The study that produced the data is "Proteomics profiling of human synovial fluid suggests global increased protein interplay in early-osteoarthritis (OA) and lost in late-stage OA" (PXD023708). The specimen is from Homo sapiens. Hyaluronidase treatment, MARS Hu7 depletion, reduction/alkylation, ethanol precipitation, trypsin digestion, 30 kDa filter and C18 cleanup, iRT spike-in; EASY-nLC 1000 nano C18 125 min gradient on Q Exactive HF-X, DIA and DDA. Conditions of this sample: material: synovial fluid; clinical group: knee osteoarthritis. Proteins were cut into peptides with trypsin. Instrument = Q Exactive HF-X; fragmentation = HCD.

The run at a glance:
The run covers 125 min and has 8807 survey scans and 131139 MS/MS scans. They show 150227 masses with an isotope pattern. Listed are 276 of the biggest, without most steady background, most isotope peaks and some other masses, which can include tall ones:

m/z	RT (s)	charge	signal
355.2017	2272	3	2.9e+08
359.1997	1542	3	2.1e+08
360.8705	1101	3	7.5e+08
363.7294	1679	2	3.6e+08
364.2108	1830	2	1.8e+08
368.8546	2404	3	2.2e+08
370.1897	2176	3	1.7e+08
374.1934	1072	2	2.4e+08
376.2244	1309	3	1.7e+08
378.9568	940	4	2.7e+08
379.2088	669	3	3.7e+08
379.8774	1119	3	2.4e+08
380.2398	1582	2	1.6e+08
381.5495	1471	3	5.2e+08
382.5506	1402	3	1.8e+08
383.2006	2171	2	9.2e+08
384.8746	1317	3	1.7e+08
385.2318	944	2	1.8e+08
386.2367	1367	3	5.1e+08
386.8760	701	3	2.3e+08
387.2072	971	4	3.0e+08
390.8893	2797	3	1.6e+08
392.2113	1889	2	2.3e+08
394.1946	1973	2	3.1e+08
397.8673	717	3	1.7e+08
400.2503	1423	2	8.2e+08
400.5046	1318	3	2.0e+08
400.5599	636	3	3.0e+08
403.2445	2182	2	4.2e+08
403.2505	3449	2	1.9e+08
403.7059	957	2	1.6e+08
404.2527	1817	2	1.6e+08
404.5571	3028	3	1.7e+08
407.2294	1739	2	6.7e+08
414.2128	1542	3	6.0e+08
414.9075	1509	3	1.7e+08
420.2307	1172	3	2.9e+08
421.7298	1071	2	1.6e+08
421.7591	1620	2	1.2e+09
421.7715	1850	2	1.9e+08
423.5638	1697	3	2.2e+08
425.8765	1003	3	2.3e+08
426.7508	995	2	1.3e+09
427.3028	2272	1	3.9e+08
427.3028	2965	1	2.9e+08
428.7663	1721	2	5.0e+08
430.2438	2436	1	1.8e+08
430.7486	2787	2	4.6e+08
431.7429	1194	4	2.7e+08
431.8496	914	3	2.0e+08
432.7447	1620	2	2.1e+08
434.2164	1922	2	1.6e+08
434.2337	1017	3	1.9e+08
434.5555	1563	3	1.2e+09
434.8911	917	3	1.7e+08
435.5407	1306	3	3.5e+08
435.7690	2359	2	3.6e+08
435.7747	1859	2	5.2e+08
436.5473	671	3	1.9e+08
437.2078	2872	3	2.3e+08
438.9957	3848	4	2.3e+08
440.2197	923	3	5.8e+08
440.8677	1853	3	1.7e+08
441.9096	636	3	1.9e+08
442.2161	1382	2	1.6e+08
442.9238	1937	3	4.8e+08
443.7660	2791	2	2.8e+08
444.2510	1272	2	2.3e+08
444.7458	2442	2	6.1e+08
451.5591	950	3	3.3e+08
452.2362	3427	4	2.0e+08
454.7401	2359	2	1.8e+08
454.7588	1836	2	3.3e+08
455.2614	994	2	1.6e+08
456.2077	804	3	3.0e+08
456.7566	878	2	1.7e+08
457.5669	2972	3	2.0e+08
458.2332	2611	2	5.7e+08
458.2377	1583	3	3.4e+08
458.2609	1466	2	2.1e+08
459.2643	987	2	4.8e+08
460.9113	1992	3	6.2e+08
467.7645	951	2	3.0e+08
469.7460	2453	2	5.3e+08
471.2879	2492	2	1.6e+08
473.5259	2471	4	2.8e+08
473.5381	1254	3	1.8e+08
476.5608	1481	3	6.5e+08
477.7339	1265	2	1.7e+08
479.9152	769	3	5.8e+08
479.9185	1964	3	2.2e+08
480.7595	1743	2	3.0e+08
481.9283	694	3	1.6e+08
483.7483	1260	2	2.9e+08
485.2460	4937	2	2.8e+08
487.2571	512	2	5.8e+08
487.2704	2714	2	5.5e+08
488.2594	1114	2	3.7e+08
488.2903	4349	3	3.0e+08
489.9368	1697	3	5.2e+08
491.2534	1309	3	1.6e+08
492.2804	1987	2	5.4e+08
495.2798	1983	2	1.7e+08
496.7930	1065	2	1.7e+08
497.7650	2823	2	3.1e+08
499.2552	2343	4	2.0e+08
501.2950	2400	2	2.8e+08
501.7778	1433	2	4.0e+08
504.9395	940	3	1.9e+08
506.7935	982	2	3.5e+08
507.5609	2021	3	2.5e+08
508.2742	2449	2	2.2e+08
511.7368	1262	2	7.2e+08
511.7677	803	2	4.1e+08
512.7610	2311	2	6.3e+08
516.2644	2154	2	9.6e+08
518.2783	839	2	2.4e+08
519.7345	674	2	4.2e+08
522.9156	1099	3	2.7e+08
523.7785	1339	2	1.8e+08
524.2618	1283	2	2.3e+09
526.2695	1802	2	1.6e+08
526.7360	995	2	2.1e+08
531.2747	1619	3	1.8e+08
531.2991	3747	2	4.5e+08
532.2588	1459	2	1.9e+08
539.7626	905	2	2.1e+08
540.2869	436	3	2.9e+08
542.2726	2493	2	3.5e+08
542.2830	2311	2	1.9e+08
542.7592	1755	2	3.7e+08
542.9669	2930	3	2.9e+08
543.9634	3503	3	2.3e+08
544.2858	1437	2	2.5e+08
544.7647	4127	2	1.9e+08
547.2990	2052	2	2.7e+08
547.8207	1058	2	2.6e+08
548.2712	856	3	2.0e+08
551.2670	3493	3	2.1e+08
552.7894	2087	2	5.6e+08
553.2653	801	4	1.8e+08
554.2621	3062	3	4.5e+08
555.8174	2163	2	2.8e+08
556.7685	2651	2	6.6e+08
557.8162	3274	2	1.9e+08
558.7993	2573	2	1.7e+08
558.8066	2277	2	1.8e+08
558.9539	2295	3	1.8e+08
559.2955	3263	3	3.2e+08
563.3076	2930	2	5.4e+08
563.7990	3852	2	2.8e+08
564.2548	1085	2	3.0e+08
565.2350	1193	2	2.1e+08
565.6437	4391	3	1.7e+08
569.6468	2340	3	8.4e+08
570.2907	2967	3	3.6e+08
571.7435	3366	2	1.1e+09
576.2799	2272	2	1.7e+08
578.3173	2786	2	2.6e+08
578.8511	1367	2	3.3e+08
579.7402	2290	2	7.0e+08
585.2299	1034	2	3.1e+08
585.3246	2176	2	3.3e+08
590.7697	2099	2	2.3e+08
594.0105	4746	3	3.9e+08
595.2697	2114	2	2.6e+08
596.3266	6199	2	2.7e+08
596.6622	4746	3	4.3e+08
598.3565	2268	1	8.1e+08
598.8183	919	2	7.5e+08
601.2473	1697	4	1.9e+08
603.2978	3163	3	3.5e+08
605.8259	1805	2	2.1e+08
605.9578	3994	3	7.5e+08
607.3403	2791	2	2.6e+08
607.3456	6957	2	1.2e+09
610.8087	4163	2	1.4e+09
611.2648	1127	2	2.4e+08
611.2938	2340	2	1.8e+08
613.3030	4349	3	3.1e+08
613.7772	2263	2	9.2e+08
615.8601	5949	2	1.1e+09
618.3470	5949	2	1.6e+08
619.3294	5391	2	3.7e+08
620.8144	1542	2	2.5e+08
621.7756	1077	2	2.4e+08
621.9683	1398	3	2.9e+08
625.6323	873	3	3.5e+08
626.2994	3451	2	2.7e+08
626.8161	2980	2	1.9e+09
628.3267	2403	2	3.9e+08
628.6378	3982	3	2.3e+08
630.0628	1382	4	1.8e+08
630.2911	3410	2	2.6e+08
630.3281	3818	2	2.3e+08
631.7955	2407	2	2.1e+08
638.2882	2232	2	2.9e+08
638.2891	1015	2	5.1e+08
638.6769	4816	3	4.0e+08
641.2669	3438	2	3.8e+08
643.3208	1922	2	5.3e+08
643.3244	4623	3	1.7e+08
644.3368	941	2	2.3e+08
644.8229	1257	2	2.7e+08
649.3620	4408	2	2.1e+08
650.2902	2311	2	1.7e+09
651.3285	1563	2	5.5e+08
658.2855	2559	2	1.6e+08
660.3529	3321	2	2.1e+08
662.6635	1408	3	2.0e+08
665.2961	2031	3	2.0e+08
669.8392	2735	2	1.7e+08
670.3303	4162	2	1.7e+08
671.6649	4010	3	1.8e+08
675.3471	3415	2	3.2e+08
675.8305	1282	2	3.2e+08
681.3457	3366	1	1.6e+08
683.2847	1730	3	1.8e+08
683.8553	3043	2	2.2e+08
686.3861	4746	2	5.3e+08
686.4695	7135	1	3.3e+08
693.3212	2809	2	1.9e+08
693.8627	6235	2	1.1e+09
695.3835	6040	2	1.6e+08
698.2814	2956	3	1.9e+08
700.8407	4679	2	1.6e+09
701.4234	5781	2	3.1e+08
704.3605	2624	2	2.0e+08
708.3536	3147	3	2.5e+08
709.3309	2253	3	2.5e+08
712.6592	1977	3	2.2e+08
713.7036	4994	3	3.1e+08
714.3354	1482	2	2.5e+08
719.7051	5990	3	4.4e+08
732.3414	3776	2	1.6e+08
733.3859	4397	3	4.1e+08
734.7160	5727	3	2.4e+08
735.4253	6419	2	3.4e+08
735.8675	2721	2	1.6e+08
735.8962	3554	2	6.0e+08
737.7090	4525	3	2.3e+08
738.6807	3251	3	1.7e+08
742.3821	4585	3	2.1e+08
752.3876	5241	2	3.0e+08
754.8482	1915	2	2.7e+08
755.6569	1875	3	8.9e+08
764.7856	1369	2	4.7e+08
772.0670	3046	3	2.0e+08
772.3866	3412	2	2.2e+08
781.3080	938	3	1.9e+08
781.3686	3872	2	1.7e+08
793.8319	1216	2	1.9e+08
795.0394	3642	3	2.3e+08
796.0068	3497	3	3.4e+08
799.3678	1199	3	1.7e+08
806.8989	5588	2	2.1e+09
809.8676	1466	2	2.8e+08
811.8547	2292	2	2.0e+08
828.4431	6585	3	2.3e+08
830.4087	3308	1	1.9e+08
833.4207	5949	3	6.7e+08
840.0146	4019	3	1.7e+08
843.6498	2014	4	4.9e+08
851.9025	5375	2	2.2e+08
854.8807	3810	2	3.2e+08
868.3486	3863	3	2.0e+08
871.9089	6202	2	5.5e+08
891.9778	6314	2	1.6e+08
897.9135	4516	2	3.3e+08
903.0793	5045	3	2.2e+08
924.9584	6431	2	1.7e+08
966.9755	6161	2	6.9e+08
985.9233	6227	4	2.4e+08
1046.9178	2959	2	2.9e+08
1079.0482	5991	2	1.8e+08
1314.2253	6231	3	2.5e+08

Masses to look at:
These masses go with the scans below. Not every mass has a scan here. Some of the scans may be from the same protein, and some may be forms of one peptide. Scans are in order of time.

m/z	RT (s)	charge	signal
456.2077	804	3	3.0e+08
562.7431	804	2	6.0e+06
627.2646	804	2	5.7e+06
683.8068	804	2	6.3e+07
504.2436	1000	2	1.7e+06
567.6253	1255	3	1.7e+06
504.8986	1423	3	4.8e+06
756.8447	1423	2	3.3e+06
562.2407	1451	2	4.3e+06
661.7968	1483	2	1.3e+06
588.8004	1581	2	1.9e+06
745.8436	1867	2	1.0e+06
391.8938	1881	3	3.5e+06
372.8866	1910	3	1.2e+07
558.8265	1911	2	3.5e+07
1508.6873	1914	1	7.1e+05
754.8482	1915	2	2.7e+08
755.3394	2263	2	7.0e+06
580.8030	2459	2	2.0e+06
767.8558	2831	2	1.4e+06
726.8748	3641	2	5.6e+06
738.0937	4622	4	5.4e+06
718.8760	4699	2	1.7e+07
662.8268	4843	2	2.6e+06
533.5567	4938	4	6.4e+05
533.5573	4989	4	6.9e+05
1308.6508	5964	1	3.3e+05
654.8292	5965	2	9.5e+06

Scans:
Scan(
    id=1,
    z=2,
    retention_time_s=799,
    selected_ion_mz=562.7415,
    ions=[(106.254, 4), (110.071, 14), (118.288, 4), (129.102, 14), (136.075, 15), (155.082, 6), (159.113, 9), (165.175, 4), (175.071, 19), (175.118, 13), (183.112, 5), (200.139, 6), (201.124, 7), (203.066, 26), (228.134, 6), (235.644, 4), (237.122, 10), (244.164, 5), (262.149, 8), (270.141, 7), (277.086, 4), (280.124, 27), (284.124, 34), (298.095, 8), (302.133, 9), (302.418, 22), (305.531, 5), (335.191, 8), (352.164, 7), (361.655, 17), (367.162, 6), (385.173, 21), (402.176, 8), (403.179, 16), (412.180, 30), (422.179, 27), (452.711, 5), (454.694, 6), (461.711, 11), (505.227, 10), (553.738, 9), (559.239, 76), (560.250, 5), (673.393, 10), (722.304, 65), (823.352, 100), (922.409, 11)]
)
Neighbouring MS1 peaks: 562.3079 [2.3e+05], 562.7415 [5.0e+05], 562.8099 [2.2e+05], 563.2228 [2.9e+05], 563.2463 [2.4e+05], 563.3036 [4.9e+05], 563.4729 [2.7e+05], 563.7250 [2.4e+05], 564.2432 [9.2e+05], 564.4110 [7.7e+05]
Top hit: DSVTYHC(cam)SR [99%]
Fragment ions: 110.071 [immonium H] | 136.075 [immonium Y] | 175.071 [a2] | 175.118 [y1] | 183.112 [int VT-H2O] | 201.124 [int VT] | 203.066 [b2] | 262.149 [y2] | 280.124 [y4(2+)] | 284.124 [b3-H2O] | 298.095 [int HC(cam)] | 302.133 [b3] | 361.655 [y5(2+)] | 385.173 [b4-H2O] | 402.176 [int TYH] | 403.179 [b4] | 412.180 [y6(2+)] | 422.179 [y3] | 452.711 [y7-H2O(2+)] | 461.711 [y7(2+)] | 505.227 [y8(2+)] | 553.738 [prec-H2O(2+)] | 559.239 [y4] | 722.304 [y5] | 823.352 [y6] | 922.409 [y7]

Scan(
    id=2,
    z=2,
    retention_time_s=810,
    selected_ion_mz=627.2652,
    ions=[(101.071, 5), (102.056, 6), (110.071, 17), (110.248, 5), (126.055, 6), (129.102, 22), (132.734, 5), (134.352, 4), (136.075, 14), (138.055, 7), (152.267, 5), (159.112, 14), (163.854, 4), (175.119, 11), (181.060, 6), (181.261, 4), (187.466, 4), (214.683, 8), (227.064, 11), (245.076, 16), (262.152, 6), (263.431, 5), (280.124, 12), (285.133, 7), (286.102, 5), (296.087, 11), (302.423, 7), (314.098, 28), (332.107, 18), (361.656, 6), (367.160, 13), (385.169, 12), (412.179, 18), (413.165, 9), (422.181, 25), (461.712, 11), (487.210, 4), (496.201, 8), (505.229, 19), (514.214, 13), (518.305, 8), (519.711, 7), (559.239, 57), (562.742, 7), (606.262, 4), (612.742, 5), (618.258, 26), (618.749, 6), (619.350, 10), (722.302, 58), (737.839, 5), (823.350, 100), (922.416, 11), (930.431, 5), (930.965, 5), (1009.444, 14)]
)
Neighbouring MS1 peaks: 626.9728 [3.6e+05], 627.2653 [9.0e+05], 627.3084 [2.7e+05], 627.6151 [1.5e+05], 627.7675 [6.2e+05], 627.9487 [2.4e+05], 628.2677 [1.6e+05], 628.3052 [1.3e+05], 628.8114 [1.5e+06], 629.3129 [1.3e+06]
Compared with scan 1, this peptide measures about 129.05 Da heavier. The two peak together, so the shorter may have broken off the longer in the ion source. The peaks in common include scan 1's y4, y5, y5(2+), y6, y6(2+), y7, y7(2+) and y8(2+). Moved by the same mass: scan 1's b2 to 332.107 (b3 here).
Top hit: EDSVTYHC(cam)SR [99%]
Fragment ions: 102.056 [a1] | 110.071 [immonium H] | 136.075 [immonium Y] | 175.119 [y1] | 227.064 [b2-H2O] | 245.076 [b2] | 262.152 [y2] | 314.098 [b3-H2O] | 332.107 [b3] | 361.656 [y5(2+)] | 412.179 [y6(2+)] | 413.165 [b4-H2O] | 422.181 [y3] | 461.712 [y7(2+)] | 505.229 [y8(2+)] | 514.214 [b5-H2O] | 559.239 [y4] | 562.742 [y9(2+)] | 618.258 [prec-H2O(2+)] | 618.749 [prec-NH3(2+)] | 722.302 [y5] | 823.350 [y6] | 922.416 [y7] | 1009.444 [y8]

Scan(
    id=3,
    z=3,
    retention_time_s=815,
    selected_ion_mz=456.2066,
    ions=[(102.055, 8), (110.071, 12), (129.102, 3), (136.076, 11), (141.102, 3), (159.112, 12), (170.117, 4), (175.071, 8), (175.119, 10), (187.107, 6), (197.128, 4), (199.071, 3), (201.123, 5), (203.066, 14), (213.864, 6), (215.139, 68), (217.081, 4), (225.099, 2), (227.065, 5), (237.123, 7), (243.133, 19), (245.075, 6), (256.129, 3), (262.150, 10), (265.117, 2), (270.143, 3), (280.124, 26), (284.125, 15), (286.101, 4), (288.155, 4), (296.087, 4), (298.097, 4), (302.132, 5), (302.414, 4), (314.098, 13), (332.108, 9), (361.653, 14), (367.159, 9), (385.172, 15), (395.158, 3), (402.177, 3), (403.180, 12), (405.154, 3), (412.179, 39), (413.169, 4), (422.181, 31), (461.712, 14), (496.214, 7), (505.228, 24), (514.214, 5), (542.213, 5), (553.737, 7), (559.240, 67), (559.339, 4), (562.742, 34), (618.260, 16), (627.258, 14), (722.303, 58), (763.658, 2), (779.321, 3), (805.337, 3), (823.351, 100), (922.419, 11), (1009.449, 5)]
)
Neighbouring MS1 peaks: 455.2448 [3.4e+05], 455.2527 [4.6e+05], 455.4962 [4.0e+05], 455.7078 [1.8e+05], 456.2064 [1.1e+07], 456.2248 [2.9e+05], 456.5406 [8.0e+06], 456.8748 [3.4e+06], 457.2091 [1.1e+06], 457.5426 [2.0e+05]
Relative to scan 2, the neutral mass is about 113.08 Da heavier. The two peak together, so the shorter may have broken off the longer in the ion source. Shared peaks include that scan's y5(2+), y6, y6(2+), y7, y7(2+), y8, y8(2+) and y9(2+).
Top hit: LEDSVTYHC(cam)SR [99%]
Fragment ions: 102.055 [immonium E] | 110.071 [immonium H] | 136.076 [immonium Y] | 159.112 [int SV-CO] | 175.071 [int DS-CO] | 175.119 [y1] | 187.107 [int SV] | 201.123 [int VT] | 203.066 [int DS] | 215.139 [a2] | 217.081 [int ED-CO] | 227.065 [int ED-H2O] | 237.123 [int TY-CO] | 243.133 [b2] | 245.075 [int ED] | 262.150 [y2] | 265.117 [int TY] | 270.143 [int SVT-H2O] | 280.124 [y4(2+)] | 284.125 [int DSV-H2O] | 288.155 [int SVT] | 298.097 [int HC(cam)] | 302.132 [int DSV] | 314.098 [int EDS-H2O] | 332.108 [int EDS] | 361.653 [y5(2+)] | 402.177 [int TYH] | 403.180 [int DSVT] | 405.154 [y3-NH3] | 412.179 [y6(2+)] | 422.181 [y3] | 461.712 [y7(2+)] | 505.228 [y8(2+)] | 542.213 [y4-NH3] | 553.737 [y9-H2O(2+)] | 559.240 [y4] | 562.742 [y9(2+)] | 618.260 [y10-H2O(2+)] | 627.258 [y10(2+)] | 722.303 [y5] | 805.337 [y6-H2O] | 823.351 [y6] | 922.419 [y7] | 1009.449 [y8]

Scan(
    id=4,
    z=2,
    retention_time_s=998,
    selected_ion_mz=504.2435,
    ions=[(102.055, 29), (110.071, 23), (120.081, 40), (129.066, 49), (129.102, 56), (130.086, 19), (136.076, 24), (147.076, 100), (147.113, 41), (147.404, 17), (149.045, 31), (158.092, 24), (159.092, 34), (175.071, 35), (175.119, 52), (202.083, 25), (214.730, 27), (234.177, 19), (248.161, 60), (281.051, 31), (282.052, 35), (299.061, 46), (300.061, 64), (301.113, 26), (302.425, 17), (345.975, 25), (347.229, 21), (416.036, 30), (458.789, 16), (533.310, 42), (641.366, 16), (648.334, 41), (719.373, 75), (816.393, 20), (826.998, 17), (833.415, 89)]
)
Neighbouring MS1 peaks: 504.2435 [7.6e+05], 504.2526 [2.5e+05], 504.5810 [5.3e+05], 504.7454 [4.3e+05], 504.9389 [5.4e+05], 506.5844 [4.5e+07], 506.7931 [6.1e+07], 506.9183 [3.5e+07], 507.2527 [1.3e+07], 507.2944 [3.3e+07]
Top hit: SSNADWVTK [99%]
Fragment ions: 129.102 [y1-H2O] | 130.086 [y1-NH3] | 147.076 [a2] | 147.113 [y1] | 159.092 [immonium W] | 175.071 [b2] | 202.083 [int SN] | 248.161 [y2] | 301.113 [int NAD] | 347.229 [y3] | 533.310 [y4] | 648.334 [y5] | 719.373 [y6] | 816.393 [y7-NH3] | 833.415 [y7]

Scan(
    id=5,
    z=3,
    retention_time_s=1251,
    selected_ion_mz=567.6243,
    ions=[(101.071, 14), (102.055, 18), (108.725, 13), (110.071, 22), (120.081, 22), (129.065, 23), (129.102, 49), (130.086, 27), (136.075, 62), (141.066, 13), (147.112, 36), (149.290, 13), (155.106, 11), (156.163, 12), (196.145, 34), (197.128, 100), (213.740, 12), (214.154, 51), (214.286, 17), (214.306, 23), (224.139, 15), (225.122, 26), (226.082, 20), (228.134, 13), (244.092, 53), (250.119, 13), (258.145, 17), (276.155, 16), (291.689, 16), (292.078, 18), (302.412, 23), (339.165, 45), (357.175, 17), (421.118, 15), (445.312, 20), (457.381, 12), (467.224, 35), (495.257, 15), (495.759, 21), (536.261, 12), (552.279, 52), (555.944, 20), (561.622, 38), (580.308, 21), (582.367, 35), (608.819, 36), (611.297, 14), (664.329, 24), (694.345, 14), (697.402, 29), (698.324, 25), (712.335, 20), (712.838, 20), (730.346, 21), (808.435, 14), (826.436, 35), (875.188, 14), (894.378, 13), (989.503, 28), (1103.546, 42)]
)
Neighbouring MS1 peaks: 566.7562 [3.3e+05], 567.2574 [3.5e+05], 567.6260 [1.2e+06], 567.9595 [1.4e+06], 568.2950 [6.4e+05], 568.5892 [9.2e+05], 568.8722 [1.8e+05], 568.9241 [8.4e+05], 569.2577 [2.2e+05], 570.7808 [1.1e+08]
Top hit: QLNEINYEDHK(cam)LK [70%]
Fragment ions: 101.071 [a1] | 102.055 [immonium E] | 110.071 [immonium H] | 129.102 [y1-H2O] | 130.086 [y1-NH3] | 136.075 [immonium Y] | 147.112 [y1] | 214.154 [a2] | 224.139 [b2-H2O] | 225.122 [b2-NH3] | 226.082 [int NE-H2O] | 228.134 [int LN] | 244.092 [int NE] | 291.689 [y4(2+)] | 339.165 [b3-NH3] | 357.175 [int LNE] | 445.312 [y3] | 467.224 [b4-H2O] | 495.257 [y7(2+)] | 552.279 [y8(2+)] | 561.622 [prec-H2O(3+)] | 580.308 [b5-H2O] | 582.367 [y4] | 608.819 [y9(2+)] | 664.329 [y10-H2O(2+)] | 694.345 [b6-H2O] | 697.402 [y5] | 712.335 [b11-H2O(2+)] | 712.838 [b11-H2O(2+) M+1] | 808.435 [y6-H2O] | 826.436 [y6] | 989.503 [y7] | 1103.546 [y8]

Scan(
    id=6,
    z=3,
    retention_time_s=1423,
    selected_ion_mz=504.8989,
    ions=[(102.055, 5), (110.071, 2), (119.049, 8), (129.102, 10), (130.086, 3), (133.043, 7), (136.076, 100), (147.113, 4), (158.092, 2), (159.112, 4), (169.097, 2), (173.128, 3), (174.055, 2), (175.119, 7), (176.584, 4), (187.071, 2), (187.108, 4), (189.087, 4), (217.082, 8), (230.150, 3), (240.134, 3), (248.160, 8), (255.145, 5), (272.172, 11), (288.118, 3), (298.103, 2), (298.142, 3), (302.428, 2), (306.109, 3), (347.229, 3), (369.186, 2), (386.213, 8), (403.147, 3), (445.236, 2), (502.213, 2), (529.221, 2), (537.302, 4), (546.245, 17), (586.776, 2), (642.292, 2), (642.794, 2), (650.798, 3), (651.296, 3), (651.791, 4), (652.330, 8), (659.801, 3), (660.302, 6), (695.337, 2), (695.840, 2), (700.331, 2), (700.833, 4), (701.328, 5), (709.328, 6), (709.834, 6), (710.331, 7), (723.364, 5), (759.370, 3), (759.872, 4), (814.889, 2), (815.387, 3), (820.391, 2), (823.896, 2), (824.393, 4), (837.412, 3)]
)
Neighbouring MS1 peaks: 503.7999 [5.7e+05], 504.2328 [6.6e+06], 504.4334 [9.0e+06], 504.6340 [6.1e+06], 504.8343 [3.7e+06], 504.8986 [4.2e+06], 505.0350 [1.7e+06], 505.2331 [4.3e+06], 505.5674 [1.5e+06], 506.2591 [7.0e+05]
Relative to scan 4, the neutral mass is about 505.20 Da heavier. Recurring here: that scan's y1, y2 and y3.
Top hit: VSEADSSNADW(kyn)VTK [90%]
Fragment ions: 102.055 [immonium E] | 129.102 [y1-H2O] | 130.086 [y1-NH3] | 147.113 [y1] | 159.112 [a2] | 169.097 [b2-H2O] | 187.108 [b2] | 230.150 [y2-H2O] | 248.160 [y2] | 298.142 [b3-H2O] | 347.229 [y3] | 502.213 [b5] | 537.302 [y4] | 652.330 [y5] | 723.364 [y6] | 820.391 [y7-NH3] | 837.412 [y7]

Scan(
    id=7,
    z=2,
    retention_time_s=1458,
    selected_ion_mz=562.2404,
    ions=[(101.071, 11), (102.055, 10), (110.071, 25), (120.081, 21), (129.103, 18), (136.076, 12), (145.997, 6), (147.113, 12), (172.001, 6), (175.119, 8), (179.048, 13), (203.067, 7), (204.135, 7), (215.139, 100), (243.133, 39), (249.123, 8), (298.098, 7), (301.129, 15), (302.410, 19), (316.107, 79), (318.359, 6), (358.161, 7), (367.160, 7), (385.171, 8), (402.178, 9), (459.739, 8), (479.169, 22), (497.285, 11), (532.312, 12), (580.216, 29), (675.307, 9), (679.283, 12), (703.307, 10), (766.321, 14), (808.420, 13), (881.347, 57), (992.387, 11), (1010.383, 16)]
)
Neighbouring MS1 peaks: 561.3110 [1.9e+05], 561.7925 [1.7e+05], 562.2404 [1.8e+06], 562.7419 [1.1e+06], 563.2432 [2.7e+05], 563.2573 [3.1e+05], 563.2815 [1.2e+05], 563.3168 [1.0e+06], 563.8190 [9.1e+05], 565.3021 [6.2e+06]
Against scan 3, the neutral mass is about 243.13 Da lighter. Recurring here: scan 3's b2. Shifted by that mass: that scan's y3 to 179.048 (y1 here), y4 to 316.107 (y2 here), y5 to 479.169 (y3 here), y6 to 580.216 (y4 here), y7 to 679.283 (y5 here).
Top hit: LEDSVTYHC(cam) [99%]
Fragment ions: 102.055 [immonium E] | 110.071 [immonium H] | 136.076 [immonium Y] | 179.048 [y1] | 203.067 [int DS] | 215.139 [a2] | 243.133 [b2] | 298.098 [y2-H2O] | 301.129 [int YH] | 316.107 [y2] | 358.161 [b3] | 402.178 [int TYH] | 479.169 [y3] | 580.216 [y4] | 679.283 [y5] | 766.321 [y6] | 881.347 [y7] | 992.387 [y8-H2O] | 1010.383 [y8]

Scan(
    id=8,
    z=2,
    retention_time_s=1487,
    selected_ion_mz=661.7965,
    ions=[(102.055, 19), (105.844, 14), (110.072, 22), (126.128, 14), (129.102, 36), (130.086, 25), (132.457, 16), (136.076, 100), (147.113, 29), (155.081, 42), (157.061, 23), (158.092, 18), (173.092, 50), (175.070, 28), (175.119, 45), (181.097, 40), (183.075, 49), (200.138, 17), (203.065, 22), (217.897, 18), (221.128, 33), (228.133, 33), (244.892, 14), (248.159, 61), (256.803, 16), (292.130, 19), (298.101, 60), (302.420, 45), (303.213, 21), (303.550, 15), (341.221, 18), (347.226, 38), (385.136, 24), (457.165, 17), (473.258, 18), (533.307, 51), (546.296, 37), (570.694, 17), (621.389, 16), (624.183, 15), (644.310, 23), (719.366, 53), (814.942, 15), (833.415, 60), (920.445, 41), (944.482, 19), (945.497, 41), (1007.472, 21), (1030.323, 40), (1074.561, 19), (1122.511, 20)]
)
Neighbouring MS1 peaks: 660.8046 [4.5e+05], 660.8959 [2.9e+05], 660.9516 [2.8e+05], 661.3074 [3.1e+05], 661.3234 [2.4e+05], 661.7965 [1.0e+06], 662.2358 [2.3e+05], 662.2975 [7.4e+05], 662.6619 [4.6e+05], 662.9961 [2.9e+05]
Compared with scan 4, this peptide measures about 315.11 Da heavier. The peaks in common include scan 4's y1, y2, y3, y4, y6 and y7.
Top hit: EADSSNADWVTK [99%]
Fragment ions: 102.055 [a1] | 129.102 [y1-H2O] | 130.086 [y1-NH3] | 147.113 [y1] | 173.092 [a2] | 183.075 [b2-H2O] | 248.159 [y2] | 298.101 [b3-H2O] | 347.226 [y3] | 385.136 [b4-H2O] | 533.307 [y4] | 719.366 [y6] | 833.415 [y7] | 920.445 [y8] | 1007.472 [y9] | 1122.511 [y10]

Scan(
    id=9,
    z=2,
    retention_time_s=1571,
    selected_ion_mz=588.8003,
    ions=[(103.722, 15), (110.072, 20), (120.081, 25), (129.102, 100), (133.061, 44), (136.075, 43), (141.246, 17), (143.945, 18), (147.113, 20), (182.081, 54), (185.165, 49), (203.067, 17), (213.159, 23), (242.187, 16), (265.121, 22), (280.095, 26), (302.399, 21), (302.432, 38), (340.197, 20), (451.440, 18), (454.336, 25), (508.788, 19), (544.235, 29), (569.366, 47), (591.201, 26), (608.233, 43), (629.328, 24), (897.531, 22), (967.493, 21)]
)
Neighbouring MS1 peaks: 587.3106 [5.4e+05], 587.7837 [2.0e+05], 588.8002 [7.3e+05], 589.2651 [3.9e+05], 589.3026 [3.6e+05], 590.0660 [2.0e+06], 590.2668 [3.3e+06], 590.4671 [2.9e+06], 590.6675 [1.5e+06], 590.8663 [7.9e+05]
Top hit: KIVLDPSGSM(ox)N [99%]
Fragment ions: 133.061 [y1] | 242.187 [b2] | 280.095 [y2] | 454.336 [b4] | 544.235 [y6-CH4SO] | 569.366 [b5] | 591.201 [y6-NH3] | 608.233 [y6]

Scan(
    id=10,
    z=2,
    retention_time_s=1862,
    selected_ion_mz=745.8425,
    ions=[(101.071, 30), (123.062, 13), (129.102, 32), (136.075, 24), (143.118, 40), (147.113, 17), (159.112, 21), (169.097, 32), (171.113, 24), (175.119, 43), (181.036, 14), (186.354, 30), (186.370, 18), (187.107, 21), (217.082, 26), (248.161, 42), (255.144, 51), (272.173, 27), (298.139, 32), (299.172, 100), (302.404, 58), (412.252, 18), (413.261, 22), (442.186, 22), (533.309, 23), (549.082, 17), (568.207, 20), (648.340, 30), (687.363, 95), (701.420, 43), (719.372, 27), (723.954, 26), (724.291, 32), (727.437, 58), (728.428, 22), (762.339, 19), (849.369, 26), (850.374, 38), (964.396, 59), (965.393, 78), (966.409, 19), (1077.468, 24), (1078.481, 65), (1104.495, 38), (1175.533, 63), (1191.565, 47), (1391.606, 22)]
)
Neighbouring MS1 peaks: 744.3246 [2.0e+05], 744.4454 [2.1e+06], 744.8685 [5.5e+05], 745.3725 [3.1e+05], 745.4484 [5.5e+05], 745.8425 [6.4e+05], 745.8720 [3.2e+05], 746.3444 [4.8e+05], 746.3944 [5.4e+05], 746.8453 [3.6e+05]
Top hit: VSEAD(-h2o)SSNADWVTK [40%]; alternatively VSEADSS(-h2o)NADWVTK [25%]; alternatively VSEADS(-h2o)SNADWVTK [25%]
These differ only in where the modification sits.
Fragment ions under the best match: 129.102 [y1-H2O] | 147.113 [y1] | 159.112 [a2] | 169.097 [b2-H2O] | 187.107 [b2] | 248.161 [y2] | 298.139 [b3-H2O] | 533.309 [y4] | 648.340 [y5] | 719.372 [y6] | 1104.495 [y10] | 1175.533 [y11] | 1391.606 [y13]

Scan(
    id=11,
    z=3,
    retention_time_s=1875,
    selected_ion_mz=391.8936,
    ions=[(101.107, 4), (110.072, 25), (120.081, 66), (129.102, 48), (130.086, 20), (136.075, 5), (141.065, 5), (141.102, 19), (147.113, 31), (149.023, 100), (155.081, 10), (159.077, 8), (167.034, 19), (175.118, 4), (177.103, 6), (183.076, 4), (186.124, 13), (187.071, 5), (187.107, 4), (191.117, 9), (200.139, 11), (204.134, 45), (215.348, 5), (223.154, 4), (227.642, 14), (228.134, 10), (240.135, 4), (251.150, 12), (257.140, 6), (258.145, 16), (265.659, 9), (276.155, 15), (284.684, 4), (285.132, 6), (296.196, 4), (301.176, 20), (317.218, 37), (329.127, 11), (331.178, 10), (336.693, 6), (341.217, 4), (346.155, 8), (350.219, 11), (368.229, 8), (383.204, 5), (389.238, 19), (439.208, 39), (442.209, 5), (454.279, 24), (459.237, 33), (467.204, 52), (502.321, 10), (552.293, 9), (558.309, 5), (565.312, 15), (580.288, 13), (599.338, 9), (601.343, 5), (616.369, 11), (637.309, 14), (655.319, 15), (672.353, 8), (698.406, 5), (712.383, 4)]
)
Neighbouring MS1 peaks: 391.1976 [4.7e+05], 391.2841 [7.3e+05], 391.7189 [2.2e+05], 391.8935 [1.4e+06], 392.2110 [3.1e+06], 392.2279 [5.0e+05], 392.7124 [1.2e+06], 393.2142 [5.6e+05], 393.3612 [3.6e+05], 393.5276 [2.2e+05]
Top hit: K(cam)C(cam)LVNLIEK [80%]; alternatively (cam)-KC(cam)LVNLIEK [10%]
These differ only in where the modification sits.
Fragment ions under the best match: 101.107 [immonium K] | 129.102 [y1-H2O] | 130.086 [y1-NH3] | 147.113 [y1] | 258.145 [y2-H2O] | 276.155 [y2] | 329.127 [b2-NH3] | 341.217 [int NLI] | 346.155 [b2] | 389.238 [y3] | 442.209 [b3-NH3] | 459.237 [b3] | 502.321 [y4] | 558.309 [b4] | 599.338 [y5-NH3] | 616.369 [y5] | 655.319 [b5-NH3] | 672.353 [b5] | 698.406 [y6-NH3]

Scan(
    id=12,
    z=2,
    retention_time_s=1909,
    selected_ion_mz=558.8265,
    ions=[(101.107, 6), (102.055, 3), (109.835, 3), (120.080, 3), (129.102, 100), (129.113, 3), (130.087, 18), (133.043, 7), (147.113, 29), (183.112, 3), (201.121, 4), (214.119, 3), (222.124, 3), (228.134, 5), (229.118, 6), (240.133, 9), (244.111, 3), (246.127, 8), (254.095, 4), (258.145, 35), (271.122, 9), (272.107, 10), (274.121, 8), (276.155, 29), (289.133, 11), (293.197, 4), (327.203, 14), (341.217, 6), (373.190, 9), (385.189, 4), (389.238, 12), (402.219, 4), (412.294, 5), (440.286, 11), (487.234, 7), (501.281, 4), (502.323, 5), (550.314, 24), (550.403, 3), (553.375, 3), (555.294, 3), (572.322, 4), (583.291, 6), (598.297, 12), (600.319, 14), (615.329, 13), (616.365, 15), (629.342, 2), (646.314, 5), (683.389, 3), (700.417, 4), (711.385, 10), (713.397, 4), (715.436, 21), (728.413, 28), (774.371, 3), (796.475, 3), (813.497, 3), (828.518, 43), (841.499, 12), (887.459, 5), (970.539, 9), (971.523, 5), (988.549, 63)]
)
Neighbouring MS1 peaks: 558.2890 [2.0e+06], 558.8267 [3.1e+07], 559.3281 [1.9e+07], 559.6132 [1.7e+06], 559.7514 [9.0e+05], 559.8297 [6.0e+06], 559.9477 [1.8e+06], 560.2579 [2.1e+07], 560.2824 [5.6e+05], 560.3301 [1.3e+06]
Top hit: KC(cam)LVNLIEK [99%]
Fragment ions: 101.107 [a1] | 102.055 [immonium E] | 129.102 [y1-H2O] | 130.087 [y1-NH3] | 133.043 [immonium C(cam)] | 147.113 [y1] | 214.119 [int VN] | 228.134 [int NL] | 246.127 [int C(cam)L-CO] | 258.145 [y2-H2O] | 271.122 [b2-H2O] | 272.107 [b2-NH3] | 274.121 [int C(cam)L] | 276.155 [y2] | 289.133 [b2] | 327.203 [int LVN] | 341.217 [int NLI] | 373.190 [int C(cam)LV] | 385.189 [b3-NH3] | 389.238 [y3] | 402.219 [b3] | 440.286 [int LVNL] | 487.234 [int C(cam)LVN] | 501.281 [b4] | 502.323 [y4] | 550.314 [prec-NH3(2+)] | 598.297 [b5-NH3] | 615.329 [b5] | 616.365 [y5] | 700.417 [a6] | 711.385 [b6-NH3] | 715.436 [y6] | 728.413 [b6] | 813.497 [a7] | 828.518 [y7] | 841.499 [b7] | 970.539 [b8] | 971.523 [y8-NH3] | 988.549 [y8]

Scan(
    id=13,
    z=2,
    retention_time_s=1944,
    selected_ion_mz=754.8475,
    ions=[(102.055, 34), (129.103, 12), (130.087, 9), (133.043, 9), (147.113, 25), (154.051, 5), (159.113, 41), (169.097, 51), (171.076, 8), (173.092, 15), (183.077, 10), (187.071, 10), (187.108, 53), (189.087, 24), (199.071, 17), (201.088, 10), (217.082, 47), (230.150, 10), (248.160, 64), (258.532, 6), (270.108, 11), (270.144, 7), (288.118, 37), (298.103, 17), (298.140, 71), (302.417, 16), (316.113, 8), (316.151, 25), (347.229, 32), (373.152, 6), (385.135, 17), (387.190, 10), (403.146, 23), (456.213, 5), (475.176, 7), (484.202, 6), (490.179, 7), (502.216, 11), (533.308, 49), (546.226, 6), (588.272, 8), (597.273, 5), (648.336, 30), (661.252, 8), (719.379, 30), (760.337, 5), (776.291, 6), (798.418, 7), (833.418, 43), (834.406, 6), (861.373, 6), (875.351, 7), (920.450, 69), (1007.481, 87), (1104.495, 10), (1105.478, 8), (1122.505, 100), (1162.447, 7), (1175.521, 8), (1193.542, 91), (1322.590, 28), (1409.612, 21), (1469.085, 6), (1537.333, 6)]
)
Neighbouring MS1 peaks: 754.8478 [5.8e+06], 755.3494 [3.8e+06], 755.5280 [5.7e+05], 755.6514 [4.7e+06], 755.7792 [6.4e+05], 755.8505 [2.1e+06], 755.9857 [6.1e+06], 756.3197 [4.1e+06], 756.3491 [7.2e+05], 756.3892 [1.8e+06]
Compared with scan 6, this peptide measures about 3.99 Da lighter. Recurring here: scan 6's b2, b5, y1, y2 and y3. Moved by the same mass: that scan's y4 to 533.308, y5 to 648.336, y6 to 719.379, y7 to 833.418.
Top hit: VSEADSSNADWVTK [99%]
Fragment ions: 102.055 [immonium E] | 129.103 [y1-H2O] | 130.087 [y1-NH3] | 147.113 [y1] | 159.113 [a2] | 169.097 [b2-H2O] | 173.092 [int EA-CO] | 183.077 [int EA-H2O] | 187.071 [int AD] | 187.108 [b2] | 189.087 [int SE-CO] | 199.071 [int SE-H2O] | 201.088 [int EA] | 217.082 [int SE] | 230.150 [y2-H2O] | 248.160 [y2] | 270.108 [int SEA-H2O] | 288.118 [int SEA] | 298.103 [int EAD-H2O] | 298.140 [b3-H2O] | 316.113 [int EAD] | 316.151 [b3] | 347.229 [y3] | 373.152 [int ADW] | 387.190 [b4] | 403.146 [int SEAD] | 484.202 [b5-H2O] | 502.216 [b5] | 533.308 [y4] | 588.272 [y11-H2O(2+)] | 597.273 [y11(2+)] | 648.336 [y5] | 719.379 [y6] | 833.418 [y7] | 920.450 [y8] | 1007.481 [y9] | 1104.495 [y10-H2O] | 1105.478 [y10-NH3] | 1122.505 [y10] | 1175.521 [y11-H2O] | 1193.542 [y11] | 1322.590 [y12] | 1409.612 [y13]

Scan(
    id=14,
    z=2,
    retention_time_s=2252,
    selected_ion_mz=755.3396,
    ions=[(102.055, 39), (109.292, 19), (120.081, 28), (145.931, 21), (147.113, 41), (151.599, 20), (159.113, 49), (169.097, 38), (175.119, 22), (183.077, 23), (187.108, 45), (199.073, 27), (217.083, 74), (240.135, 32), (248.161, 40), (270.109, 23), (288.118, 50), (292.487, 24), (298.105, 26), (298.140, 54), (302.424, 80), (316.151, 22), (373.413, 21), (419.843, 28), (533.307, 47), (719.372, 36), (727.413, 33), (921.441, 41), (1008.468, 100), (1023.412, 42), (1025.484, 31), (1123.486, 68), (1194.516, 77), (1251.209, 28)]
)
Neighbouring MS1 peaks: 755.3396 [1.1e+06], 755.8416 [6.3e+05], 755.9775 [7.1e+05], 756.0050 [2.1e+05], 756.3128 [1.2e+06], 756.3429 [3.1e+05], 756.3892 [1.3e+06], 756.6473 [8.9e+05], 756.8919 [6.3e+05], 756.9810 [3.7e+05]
Against scan 13, the neutral mass is about 0.98 Da heavier. Recurring here: that scan's b2, b3, y1, y2, y4 and y6. Shifted by that mass: scan 13's y8 to 921.441, y9 to 1008.468, y10 to 1123.486, y11 to 1194.516.
Top hit: VSEADSSN(deam)ADWVTK [98%]
Fragment ions: 102.055 [immonium E] | 147.113 [y1] | 159.113 [a2] | 169.097 [b2-H2O] | 187.108 [b2] | 199.073 [int SE-H2O] | 217.083 [int SE] | 248.161 [y2] | 270.109 [int SEA-H2O] | 288.118 [int SEA] | 298.140 [b3-H2O] | 316.151 [b3] | 533.307 [y4] | 719.372 [y6] | 921.441 [y8] | 1008.468 [y9] | 1123.486 [y10] | 1194.516 [y11]

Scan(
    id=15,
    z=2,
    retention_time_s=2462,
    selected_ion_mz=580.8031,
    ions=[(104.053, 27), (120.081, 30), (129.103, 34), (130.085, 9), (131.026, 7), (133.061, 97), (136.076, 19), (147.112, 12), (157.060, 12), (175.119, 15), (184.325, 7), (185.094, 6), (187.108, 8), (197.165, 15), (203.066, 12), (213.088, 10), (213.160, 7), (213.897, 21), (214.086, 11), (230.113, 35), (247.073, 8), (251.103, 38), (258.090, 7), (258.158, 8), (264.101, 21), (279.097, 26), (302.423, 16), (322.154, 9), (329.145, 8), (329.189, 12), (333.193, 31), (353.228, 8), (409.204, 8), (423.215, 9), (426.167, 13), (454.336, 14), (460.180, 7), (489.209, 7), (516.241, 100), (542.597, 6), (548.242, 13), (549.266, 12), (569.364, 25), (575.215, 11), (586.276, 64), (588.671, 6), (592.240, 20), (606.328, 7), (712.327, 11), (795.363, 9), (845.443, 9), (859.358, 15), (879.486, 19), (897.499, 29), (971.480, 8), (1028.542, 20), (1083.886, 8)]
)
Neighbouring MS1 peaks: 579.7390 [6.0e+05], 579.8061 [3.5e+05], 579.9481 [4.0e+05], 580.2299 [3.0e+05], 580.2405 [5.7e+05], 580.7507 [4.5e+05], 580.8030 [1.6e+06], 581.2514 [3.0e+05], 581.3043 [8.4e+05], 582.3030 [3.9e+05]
Relative to scan 9, the neutral mass is about 15.99 Da lighter. The peaks in common include that scan's b4, b5 and y1. Moved by the same mass: that scan's y2 to 264.101, y6 to 592.240.
Top hit: KIVLDPSGSMN [75%]
Fragment ions: 104.053 [immonium M] | 133.061 [y1] | 247.073 [y2-NH3] | 264.101 [y2] | 329.145 [int PSGS] | 454.336 [b4] | 569.364 [b5] | 575.215 [y6-NH3] | 592.240 [y6] | 879.486 [b9-H2O] | 897.499 [b9] | 1028.542 [b10]

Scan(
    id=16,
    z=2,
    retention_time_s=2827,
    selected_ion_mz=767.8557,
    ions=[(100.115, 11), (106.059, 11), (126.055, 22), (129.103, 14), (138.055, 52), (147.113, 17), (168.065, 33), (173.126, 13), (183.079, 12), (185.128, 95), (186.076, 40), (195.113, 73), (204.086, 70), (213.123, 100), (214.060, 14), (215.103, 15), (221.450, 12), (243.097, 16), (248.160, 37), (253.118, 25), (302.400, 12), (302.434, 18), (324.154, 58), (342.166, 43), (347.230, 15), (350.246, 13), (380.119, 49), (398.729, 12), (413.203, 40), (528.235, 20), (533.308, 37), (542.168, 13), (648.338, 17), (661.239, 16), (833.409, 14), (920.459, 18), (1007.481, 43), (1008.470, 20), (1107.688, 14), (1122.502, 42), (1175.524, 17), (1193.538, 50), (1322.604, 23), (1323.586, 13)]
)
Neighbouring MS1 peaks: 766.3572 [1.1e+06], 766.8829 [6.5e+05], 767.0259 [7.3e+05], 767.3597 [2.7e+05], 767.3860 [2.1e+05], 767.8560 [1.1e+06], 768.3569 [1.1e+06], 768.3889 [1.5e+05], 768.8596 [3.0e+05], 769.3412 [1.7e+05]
Relative to scan 13, the neutral mass is about 26.02 Da heavier. The peaks in common include that scan's y4, y5, y7, y8, y9, y10, y11 and y12. Shifted by that mass: scan 13's b2 to 213.123, b3 to 342.166, b4 to 413.203, b5 to 528.235.
Top hit: (+26)-VSEADSSNADWVTK [90%]
Fragment ions: 129.103 [y1-H2O] | 147.113 [y1] | 185.128 [a2] | 195.113 [b2-H2O] | 213.123 [b2] | 248.160 [y2] | 324.154 [b3-H2O] | 342.166 [b3] | 347.230 [y3] | 413.203 [b4] | 528.235 [b5] | 533.308 [y4] | 648.338 [y5] | 833.409 [y7] | 920.459 [y8] | 1007.481 [y9] | 1122.502 [y10] | 1175.524 [y11-H2O] | 1193.538 [y11] | 1322.604 [y12]

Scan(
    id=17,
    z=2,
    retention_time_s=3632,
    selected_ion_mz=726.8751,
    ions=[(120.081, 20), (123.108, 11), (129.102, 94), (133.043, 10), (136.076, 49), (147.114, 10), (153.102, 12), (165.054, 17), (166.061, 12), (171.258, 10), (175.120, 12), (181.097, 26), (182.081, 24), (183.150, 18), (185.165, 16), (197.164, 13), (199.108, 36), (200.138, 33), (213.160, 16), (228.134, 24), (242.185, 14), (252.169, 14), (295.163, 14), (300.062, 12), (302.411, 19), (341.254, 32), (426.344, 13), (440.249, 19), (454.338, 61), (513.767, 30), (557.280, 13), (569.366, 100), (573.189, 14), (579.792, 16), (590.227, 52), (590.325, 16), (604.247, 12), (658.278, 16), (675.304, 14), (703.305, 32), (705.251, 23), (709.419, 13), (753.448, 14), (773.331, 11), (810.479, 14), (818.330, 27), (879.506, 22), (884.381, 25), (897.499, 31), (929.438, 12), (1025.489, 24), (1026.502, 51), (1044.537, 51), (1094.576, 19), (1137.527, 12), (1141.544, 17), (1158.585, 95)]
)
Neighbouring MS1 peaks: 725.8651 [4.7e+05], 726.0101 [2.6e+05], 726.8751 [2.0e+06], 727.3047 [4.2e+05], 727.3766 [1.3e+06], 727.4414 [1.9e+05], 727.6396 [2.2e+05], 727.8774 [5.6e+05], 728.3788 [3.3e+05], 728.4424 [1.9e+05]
Compared with scan 9, the neutral mass is about 276.15 Da heavier. Recurring here: scan 9's b2, b4 and b5. Moved by the same mass: scan 9's y6 to 884.381 (y8 here).
Top hit: KIVLDPSGSM(ox)NIY [99%]
Fragment ions: 136.076 [immonium Y] | 182.081 [y1] | 185.165 [int IV-CO] | 200.138 [int NI-CO] | 213.160 [int IV] | 228.134 [int NI] | 242.185 [b2] | 295.163 [y2] | 341.254 [b3] | 426.344 [a4] | 440.249 [b9-H2O(2+)] | 454.338 [b4] | 513.767 [b10-H2O(2+)] | 569.366 [b5] | 579.792 [b11(2+)] | 753.448 [b7] | 810.479 [b8] | 884.381 [y8] | 897.499 [b9] | 1044.537 [b10] | 1094.576 [b11-CH4SO] | 1141.544 [b11-NH3] | 1158.585 [b11]

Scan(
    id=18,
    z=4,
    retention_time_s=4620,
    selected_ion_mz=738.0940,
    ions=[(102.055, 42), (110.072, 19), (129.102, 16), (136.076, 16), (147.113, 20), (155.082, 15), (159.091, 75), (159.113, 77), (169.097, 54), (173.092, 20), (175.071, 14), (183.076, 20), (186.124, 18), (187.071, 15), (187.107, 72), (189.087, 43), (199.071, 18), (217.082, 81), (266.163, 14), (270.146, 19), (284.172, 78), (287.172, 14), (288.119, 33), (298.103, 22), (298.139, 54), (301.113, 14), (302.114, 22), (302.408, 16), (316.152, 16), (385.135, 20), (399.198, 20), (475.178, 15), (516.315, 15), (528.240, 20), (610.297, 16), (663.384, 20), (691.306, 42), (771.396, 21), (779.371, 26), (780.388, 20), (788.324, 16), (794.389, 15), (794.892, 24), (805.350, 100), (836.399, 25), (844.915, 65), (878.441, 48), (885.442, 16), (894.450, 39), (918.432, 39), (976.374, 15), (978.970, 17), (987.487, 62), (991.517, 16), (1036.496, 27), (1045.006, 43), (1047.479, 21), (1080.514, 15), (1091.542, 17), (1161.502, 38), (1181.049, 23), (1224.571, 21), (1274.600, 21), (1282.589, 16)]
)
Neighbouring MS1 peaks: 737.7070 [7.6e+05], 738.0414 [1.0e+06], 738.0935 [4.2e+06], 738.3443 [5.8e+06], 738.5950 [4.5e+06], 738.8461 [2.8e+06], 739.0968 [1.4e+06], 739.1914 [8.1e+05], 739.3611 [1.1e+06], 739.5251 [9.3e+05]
Relative to scan 13, the neutral mass is about 1440.67 Da heavier. Shared peaks include scan 13's b2, b3 and y1.
Top hit: VSEADSSNADWVTK(cam)QLNEINYEDHK [70%]
Fragment ions: 102.055 [immonium E] | 110.072 [immonium H] | 129.102 [y1-H2O] | 136.076 [immonium Y] | 147.113 [y1] | 159.091 [immonium W] | 159.113 [a2] | 169.097 [b2-H2O] | 175.071 [int SS] | 187.071 [int AD] | 187.107 [b2] | 189.087 [int SE-CO] | 199.071 [int SE-H2O] | 217.082 [int SE] | 266.163 [y2-H2O] | 284.172 [y2] | 287.172 [int TK(cam)] | 288.119 [int SEA] | 298.139 [b3-H2O] | 301.113 [int NAD] | 302.114 [int DW] | 316.152 [b3] | 399.198 [y3] | 528.240 [y4] | 691.306 [y5] | 788.324 [y6-NH3] | 794.389 [y12(2+)] | 794.892 [y12(2+) M+1] | 805.350 [y6] | 836.399 [y13-NH3(2+)] | 844.915 [y13(2+)] | 885.442 [y14-H2O(2+)] | 894.450 [y14(2+)] | 918.432 [y7] | 976.374 [b10] | 978.970 [y15-NH3(2+)] | 987.487 [y15(2+)] | 1036.496 [y16-NH3(2+)] | 1045.006 [y16(2+)] | 1047.479 [y8] | 1080.514 [y17(2+)] | 1161.502 [y9] | 1181.049 [y19(2+)] | 1224.571 [y20(2+)] | 1274.600 [y10]

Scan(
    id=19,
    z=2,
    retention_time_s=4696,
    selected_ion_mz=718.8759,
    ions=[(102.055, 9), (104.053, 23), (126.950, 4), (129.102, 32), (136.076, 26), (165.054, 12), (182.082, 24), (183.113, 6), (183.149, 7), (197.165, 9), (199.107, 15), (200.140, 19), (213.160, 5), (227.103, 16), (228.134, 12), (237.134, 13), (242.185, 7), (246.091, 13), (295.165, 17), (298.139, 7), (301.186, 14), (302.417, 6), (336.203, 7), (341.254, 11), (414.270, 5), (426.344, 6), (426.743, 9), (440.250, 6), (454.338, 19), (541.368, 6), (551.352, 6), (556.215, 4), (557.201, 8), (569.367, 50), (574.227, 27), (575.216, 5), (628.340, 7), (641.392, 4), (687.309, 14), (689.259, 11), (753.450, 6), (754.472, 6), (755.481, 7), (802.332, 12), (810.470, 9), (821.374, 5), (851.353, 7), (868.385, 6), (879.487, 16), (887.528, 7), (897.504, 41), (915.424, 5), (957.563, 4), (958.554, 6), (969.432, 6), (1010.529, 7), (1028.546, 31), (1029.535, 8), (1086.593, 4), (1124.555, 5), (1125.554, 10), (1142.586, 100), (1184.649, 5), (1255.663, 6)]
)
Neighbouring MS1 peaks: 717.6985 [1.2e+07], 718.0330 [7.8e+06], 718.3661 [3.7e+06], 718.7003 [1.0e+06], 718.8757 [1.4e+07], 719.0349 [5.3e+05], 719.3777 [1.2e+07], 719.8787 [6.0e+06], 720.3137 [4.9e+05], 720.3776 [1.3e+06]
Compared with scan 17, the neutral mass is about 16.00 Da lighter. Shared peaks include that scan's b3, b4, b5, b7, b8, b9, y1 and y2. Moved by the same mass: scan 17's b10 to 1028.546, b11 to 1142.586, y8 to 868.385.
Top hit: KIVLDPSGSMNIY [99%]
Fragment ions: 104.053 [immonium M] | 136.076 [immonium Y] | 182.082 [y1] | 200.140 [int NI-CO] | 213.160 [int IV] | 228.134 [int NI] | 242.185 [b2] | 246.091 [int MN] | 295.165 [y2] | 341.254 [b3] | 426.344 [a4] | 440.250 [b9-H2O(2+)] | 454.338 [b4] | 541.368 [a5] | 551.352 [b5-H2O] | 569.367 [b5] | 574.227 [int PSGSMN] | 628.340 [b12(2+)] | 753.450 [b7] | 810.470 [b8] | 851.353 [y8-NH3] | 868.385 [y8] | 879.487 [b9-H2O] | 897.504 [b9] | 1010.529 [b10-H2O] | 1028.546 [b10] | 1125.554 [b11-NH3] | 1142.586 [b11] | 1255.663 [b12]

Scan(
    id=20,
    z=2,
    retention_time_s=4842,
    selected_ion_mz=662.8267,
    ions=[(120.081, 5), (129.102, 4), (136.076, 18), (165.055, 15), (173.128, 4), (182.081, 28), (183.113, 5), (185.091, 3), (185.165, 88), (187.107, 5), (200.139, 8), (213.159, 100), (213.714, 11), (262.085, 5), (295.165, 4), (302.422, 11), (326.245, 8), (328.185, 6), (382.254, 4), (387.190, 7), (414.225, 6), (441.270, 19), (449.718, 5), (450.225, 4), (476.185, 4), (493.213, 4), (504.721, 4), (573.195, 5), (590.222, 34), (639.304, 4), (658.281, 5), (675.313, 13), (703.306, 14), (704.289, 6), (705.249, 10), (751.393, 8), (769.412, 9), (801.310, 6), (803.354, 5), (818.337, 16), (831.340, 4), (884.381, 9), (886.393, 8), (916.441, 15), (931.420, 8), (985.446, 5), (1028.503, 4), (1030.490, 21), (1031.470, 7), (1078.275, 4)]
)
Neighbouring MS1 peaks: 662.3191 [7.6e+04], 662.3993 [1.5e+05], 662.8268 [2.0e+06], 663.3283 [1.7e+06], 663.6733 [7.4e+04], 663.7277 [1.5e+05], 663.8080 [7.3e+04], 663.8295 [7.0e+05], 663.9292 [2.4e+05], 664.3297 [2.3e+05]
Compared with scan 17, this peptide measures about 128.10 Da lighter. Shared peaks include scan 17's y1, y2 and y8. Moved by the same mass: scan 17's b3 to 213.159 (b2 here), b4 to 326.245 (b3 here), b5 to 441.270 (b4 here), b9 to 769.412 (b8 here), b10 to 916.441 (b9 here).
Top hit: IVLDPSGSM(ox)NIY [99%]
Fragment ions: 136.076 [immonium Y] | 182.081 [y1] | 185.091 [int PS] | 185.165 [a2] | 213.159 [b2] | 262.085 [int M(ox)N] | 295.165 [y2] | 326.245 [b3] | 328.185 [int VLD] | 441.270 [b4] | 590.222 [int PSGSM(ox)N] | 751.393 [b8-H2O] | 769.412 [b8] | 884.381 [y8] | 916.441 [b9] | 1030.490 [b10]

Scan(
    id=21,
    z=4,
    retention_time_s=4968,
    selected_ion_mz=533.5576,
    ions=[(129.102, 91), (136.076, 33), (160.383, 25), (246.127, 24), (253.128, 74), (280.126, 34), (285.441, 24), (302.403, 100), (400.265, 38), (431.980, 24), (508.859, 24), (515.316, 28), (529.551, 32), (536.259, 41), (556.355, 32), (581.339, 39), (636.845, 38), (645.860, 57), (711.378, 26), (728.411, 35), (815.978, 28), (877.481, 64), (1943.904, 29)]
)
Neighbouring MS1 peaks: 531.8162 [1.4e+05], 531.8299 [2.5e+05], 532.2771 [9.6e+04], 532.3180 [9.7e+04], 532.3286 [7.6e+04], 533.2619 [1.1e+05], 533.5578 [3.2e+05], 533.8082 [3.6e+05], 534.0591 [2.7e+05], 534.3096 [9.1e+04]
Top hit: KC(cam)LVNLIEK(cam)VASYGVKPR [40%]
Fragment ions: 136.076 [immonium Y] | 400.265 [y3] | 556.355 [y5] | 581.339 [y10(2+)] | 645.860 [y11(2+)] | 711.378 [b6-NH3] | 728.411 [b6] | 877.481 [y8]

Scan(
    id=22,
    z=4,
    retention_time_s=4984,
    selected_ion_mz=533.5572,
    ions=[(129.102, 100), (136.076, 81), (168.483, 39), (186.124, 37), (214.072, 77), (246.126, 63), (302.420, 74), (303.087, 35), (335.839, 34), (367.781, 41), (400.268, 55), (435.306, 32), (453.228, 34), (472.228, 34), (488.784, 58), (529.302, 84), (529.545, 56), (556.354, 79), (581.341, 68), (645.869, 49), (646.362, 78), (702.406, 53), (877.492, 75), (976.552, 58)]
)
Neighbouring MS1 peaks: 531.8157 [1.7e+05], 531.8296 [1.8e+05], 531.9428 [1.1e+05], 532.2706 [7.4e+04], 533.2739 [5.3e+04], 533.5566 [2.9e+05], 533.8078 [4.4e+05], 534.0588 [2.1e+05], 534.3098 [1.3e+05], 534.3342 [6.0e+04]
Top hit: KC(cam)LVNLIEK(cam)VASYGVKPR [40%]
Fragment ions: 136.076 [immonium Y] | 186.124 [y5(3+)] | 400.268 [y3] | 488.784 [y9(2+)] | 529.302 [prec-NH3(4+)] | 556.354 [y5] | 581.341 [y10(2+)] | 645.869 [y11(2+)] | 702.406 [y12(2+)] | 877.492 [y8] | 976.552 [y9]

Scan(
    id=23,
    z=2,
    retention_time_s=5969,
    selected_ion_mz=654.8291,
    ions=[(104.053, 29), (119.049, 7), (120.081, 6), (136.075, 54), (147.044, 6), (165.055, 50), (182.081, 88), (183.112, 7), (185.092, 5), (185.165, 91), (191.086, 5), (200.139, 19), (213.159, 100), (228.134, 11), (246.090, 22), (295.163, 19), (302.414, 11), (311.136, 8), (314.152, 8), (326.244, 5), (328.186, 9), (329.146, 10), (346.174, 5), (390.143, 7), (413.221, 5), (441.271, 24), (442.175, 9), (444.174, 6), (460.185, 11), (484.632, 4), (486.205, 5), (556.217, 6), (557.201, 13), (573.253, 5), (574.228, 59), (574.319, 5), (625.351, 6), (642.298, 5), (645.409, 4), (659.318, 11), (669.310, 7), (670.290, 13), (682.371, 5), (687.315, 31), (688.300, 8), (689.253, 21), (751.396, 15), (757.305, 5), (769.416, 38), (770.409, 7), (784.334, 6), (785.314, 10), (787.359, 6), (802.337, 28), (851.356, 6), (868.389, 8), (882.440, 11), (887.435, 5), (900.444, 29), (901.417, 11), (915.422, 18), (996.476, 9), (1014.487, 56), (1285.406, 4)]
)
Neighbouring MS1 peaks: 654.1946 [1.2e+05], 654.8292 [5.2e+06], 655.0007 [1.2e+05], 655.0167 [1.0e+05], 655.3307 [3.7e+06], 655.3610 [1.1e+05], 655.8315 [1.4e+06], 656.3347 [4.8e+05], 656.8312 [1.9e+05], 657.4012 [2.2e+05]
Relative to scan 20, this peptide measures about 16.00 Da lighter. The peaks in common include scan 20's b2, b3, b4, b8, y1 and y2. Moved by the same mass: scan 20's b9 to 900.444, b10 to 1014.487, y8 to 868.389.
Top hit: IVLDPSGSMNIY [99%]
Fragment ions: 104.053 [immonium M] | 136.075 [immonium Y] | 182.081 [y1] | 185.092 [int PS] | 185.165 [a2] | 200.139 [int NI-CO] | 213.159 [b2] | 228.134 [int NI] | 246.090 [int MN] | 295.163 [y2] | 326.244 [b3] | 328.186 [int VLD] | 329.146 [int PSGS] | 390.143 [int GSMN] | 441.271 [b4] | 460.185 [int PSGSM] | 574.228 [int PSGSMN] | 625.351 [b6] | 682.371 [b7] | 751.396 [b8-H2O] | 769.416 [b8] | 851.356 [y8-NH3] | 868.389 [y8] | 882.440 [b9-H2O] | 900.444 [b9] | 996.476 [b10-H2O] | 1014.487 [b10]

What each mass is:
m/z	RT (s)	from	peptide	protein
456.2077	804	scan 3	LEDSVTYHC(cam)SR	CFB
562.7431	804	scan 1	DSVTYHC(cam)SR	CFB
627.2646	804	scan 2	EDSVTYHC(cam)SR	CFB
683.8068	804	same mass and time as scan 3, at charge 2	LEDSVTYHC(cam)SR	CFB
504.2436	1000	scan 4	SSNADWVTK	CFB
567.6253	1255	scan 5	QLNEINYEDHK(cam)LK (uncertain)	CFB, if the peptide is right
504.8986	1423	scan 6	VSEADSSNADW(kyn)VTK	CFB
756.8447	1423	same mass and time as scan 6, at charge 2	VSEADSSNADW(kyn)VTK	CFB
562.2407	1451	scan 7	LEDSVTYHC(cam)	CFB
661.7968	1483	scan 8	EADSSNADWVTK	CFB
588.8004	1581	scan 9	KIVLDPSGSM(ox)N	CFB
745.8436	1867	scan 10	VSEAD(-h2o)SSNADWVTK (site uncertain)	CFB
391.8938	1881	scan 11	K(cam)C(cam)LVNLIEK (site uncertain)	CFB
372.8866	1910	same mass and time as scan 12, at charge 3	KC(cam)LVNLIEK	CFB
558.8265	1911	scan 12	KC(cam)LVNLIEK	CFB
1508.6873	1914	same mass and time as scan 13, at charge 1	VSEADSSNADWVTK	CFB
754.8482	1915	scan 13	VSEADSSNADWVTK	CFB
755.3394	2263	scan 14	VSEADSSN(deam)ADWVTK	CFB
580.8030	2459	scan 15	KIVLDPSGSMN (uncertain)	CFB, if the peptide is right
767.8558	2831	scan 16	(+26)-VSEADSSNADWVTK	CFB
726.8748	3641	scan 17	KIVLDPSGSM(ox)NIY	CFB
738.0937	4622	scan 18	VSEADSSNADWVTK(cam)QLNEINYEDHK (uncertain)	CFB, if the peptide is right
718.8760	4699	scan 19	KIVLDPSGSMNIY	CFB
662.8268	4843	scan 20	IVLDPSGSM(ox)NIY	CFB
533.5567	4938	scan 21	KC(cam)LVNLIEK(cam)VASYGVKPR (only a guess)	CFB, if the peptide is right
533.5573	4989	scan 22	KC(cam)LVNLIEK(cam)VASYGVKPR (only a guess)	CFB, if the peptide is right
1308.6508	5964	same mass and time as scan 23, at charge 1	IVLDPSGSMNIY	CFB
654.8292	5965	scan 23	IVLDPSGSMNIY	CFB

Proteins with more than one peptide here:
- Scans 1, 2, 3, 4, 6, 7, 8, 9, 10, 11, 12, 13, 14, 16, 17, 19, 20 and 23: 11 peptides of Complement factor B (CFB, P00751). These scans cover residues 183-193, 260-272, 291-299 and 324-337 of its 764 residues. Scans 5, 15, 18, 21 and 22 may belong here too.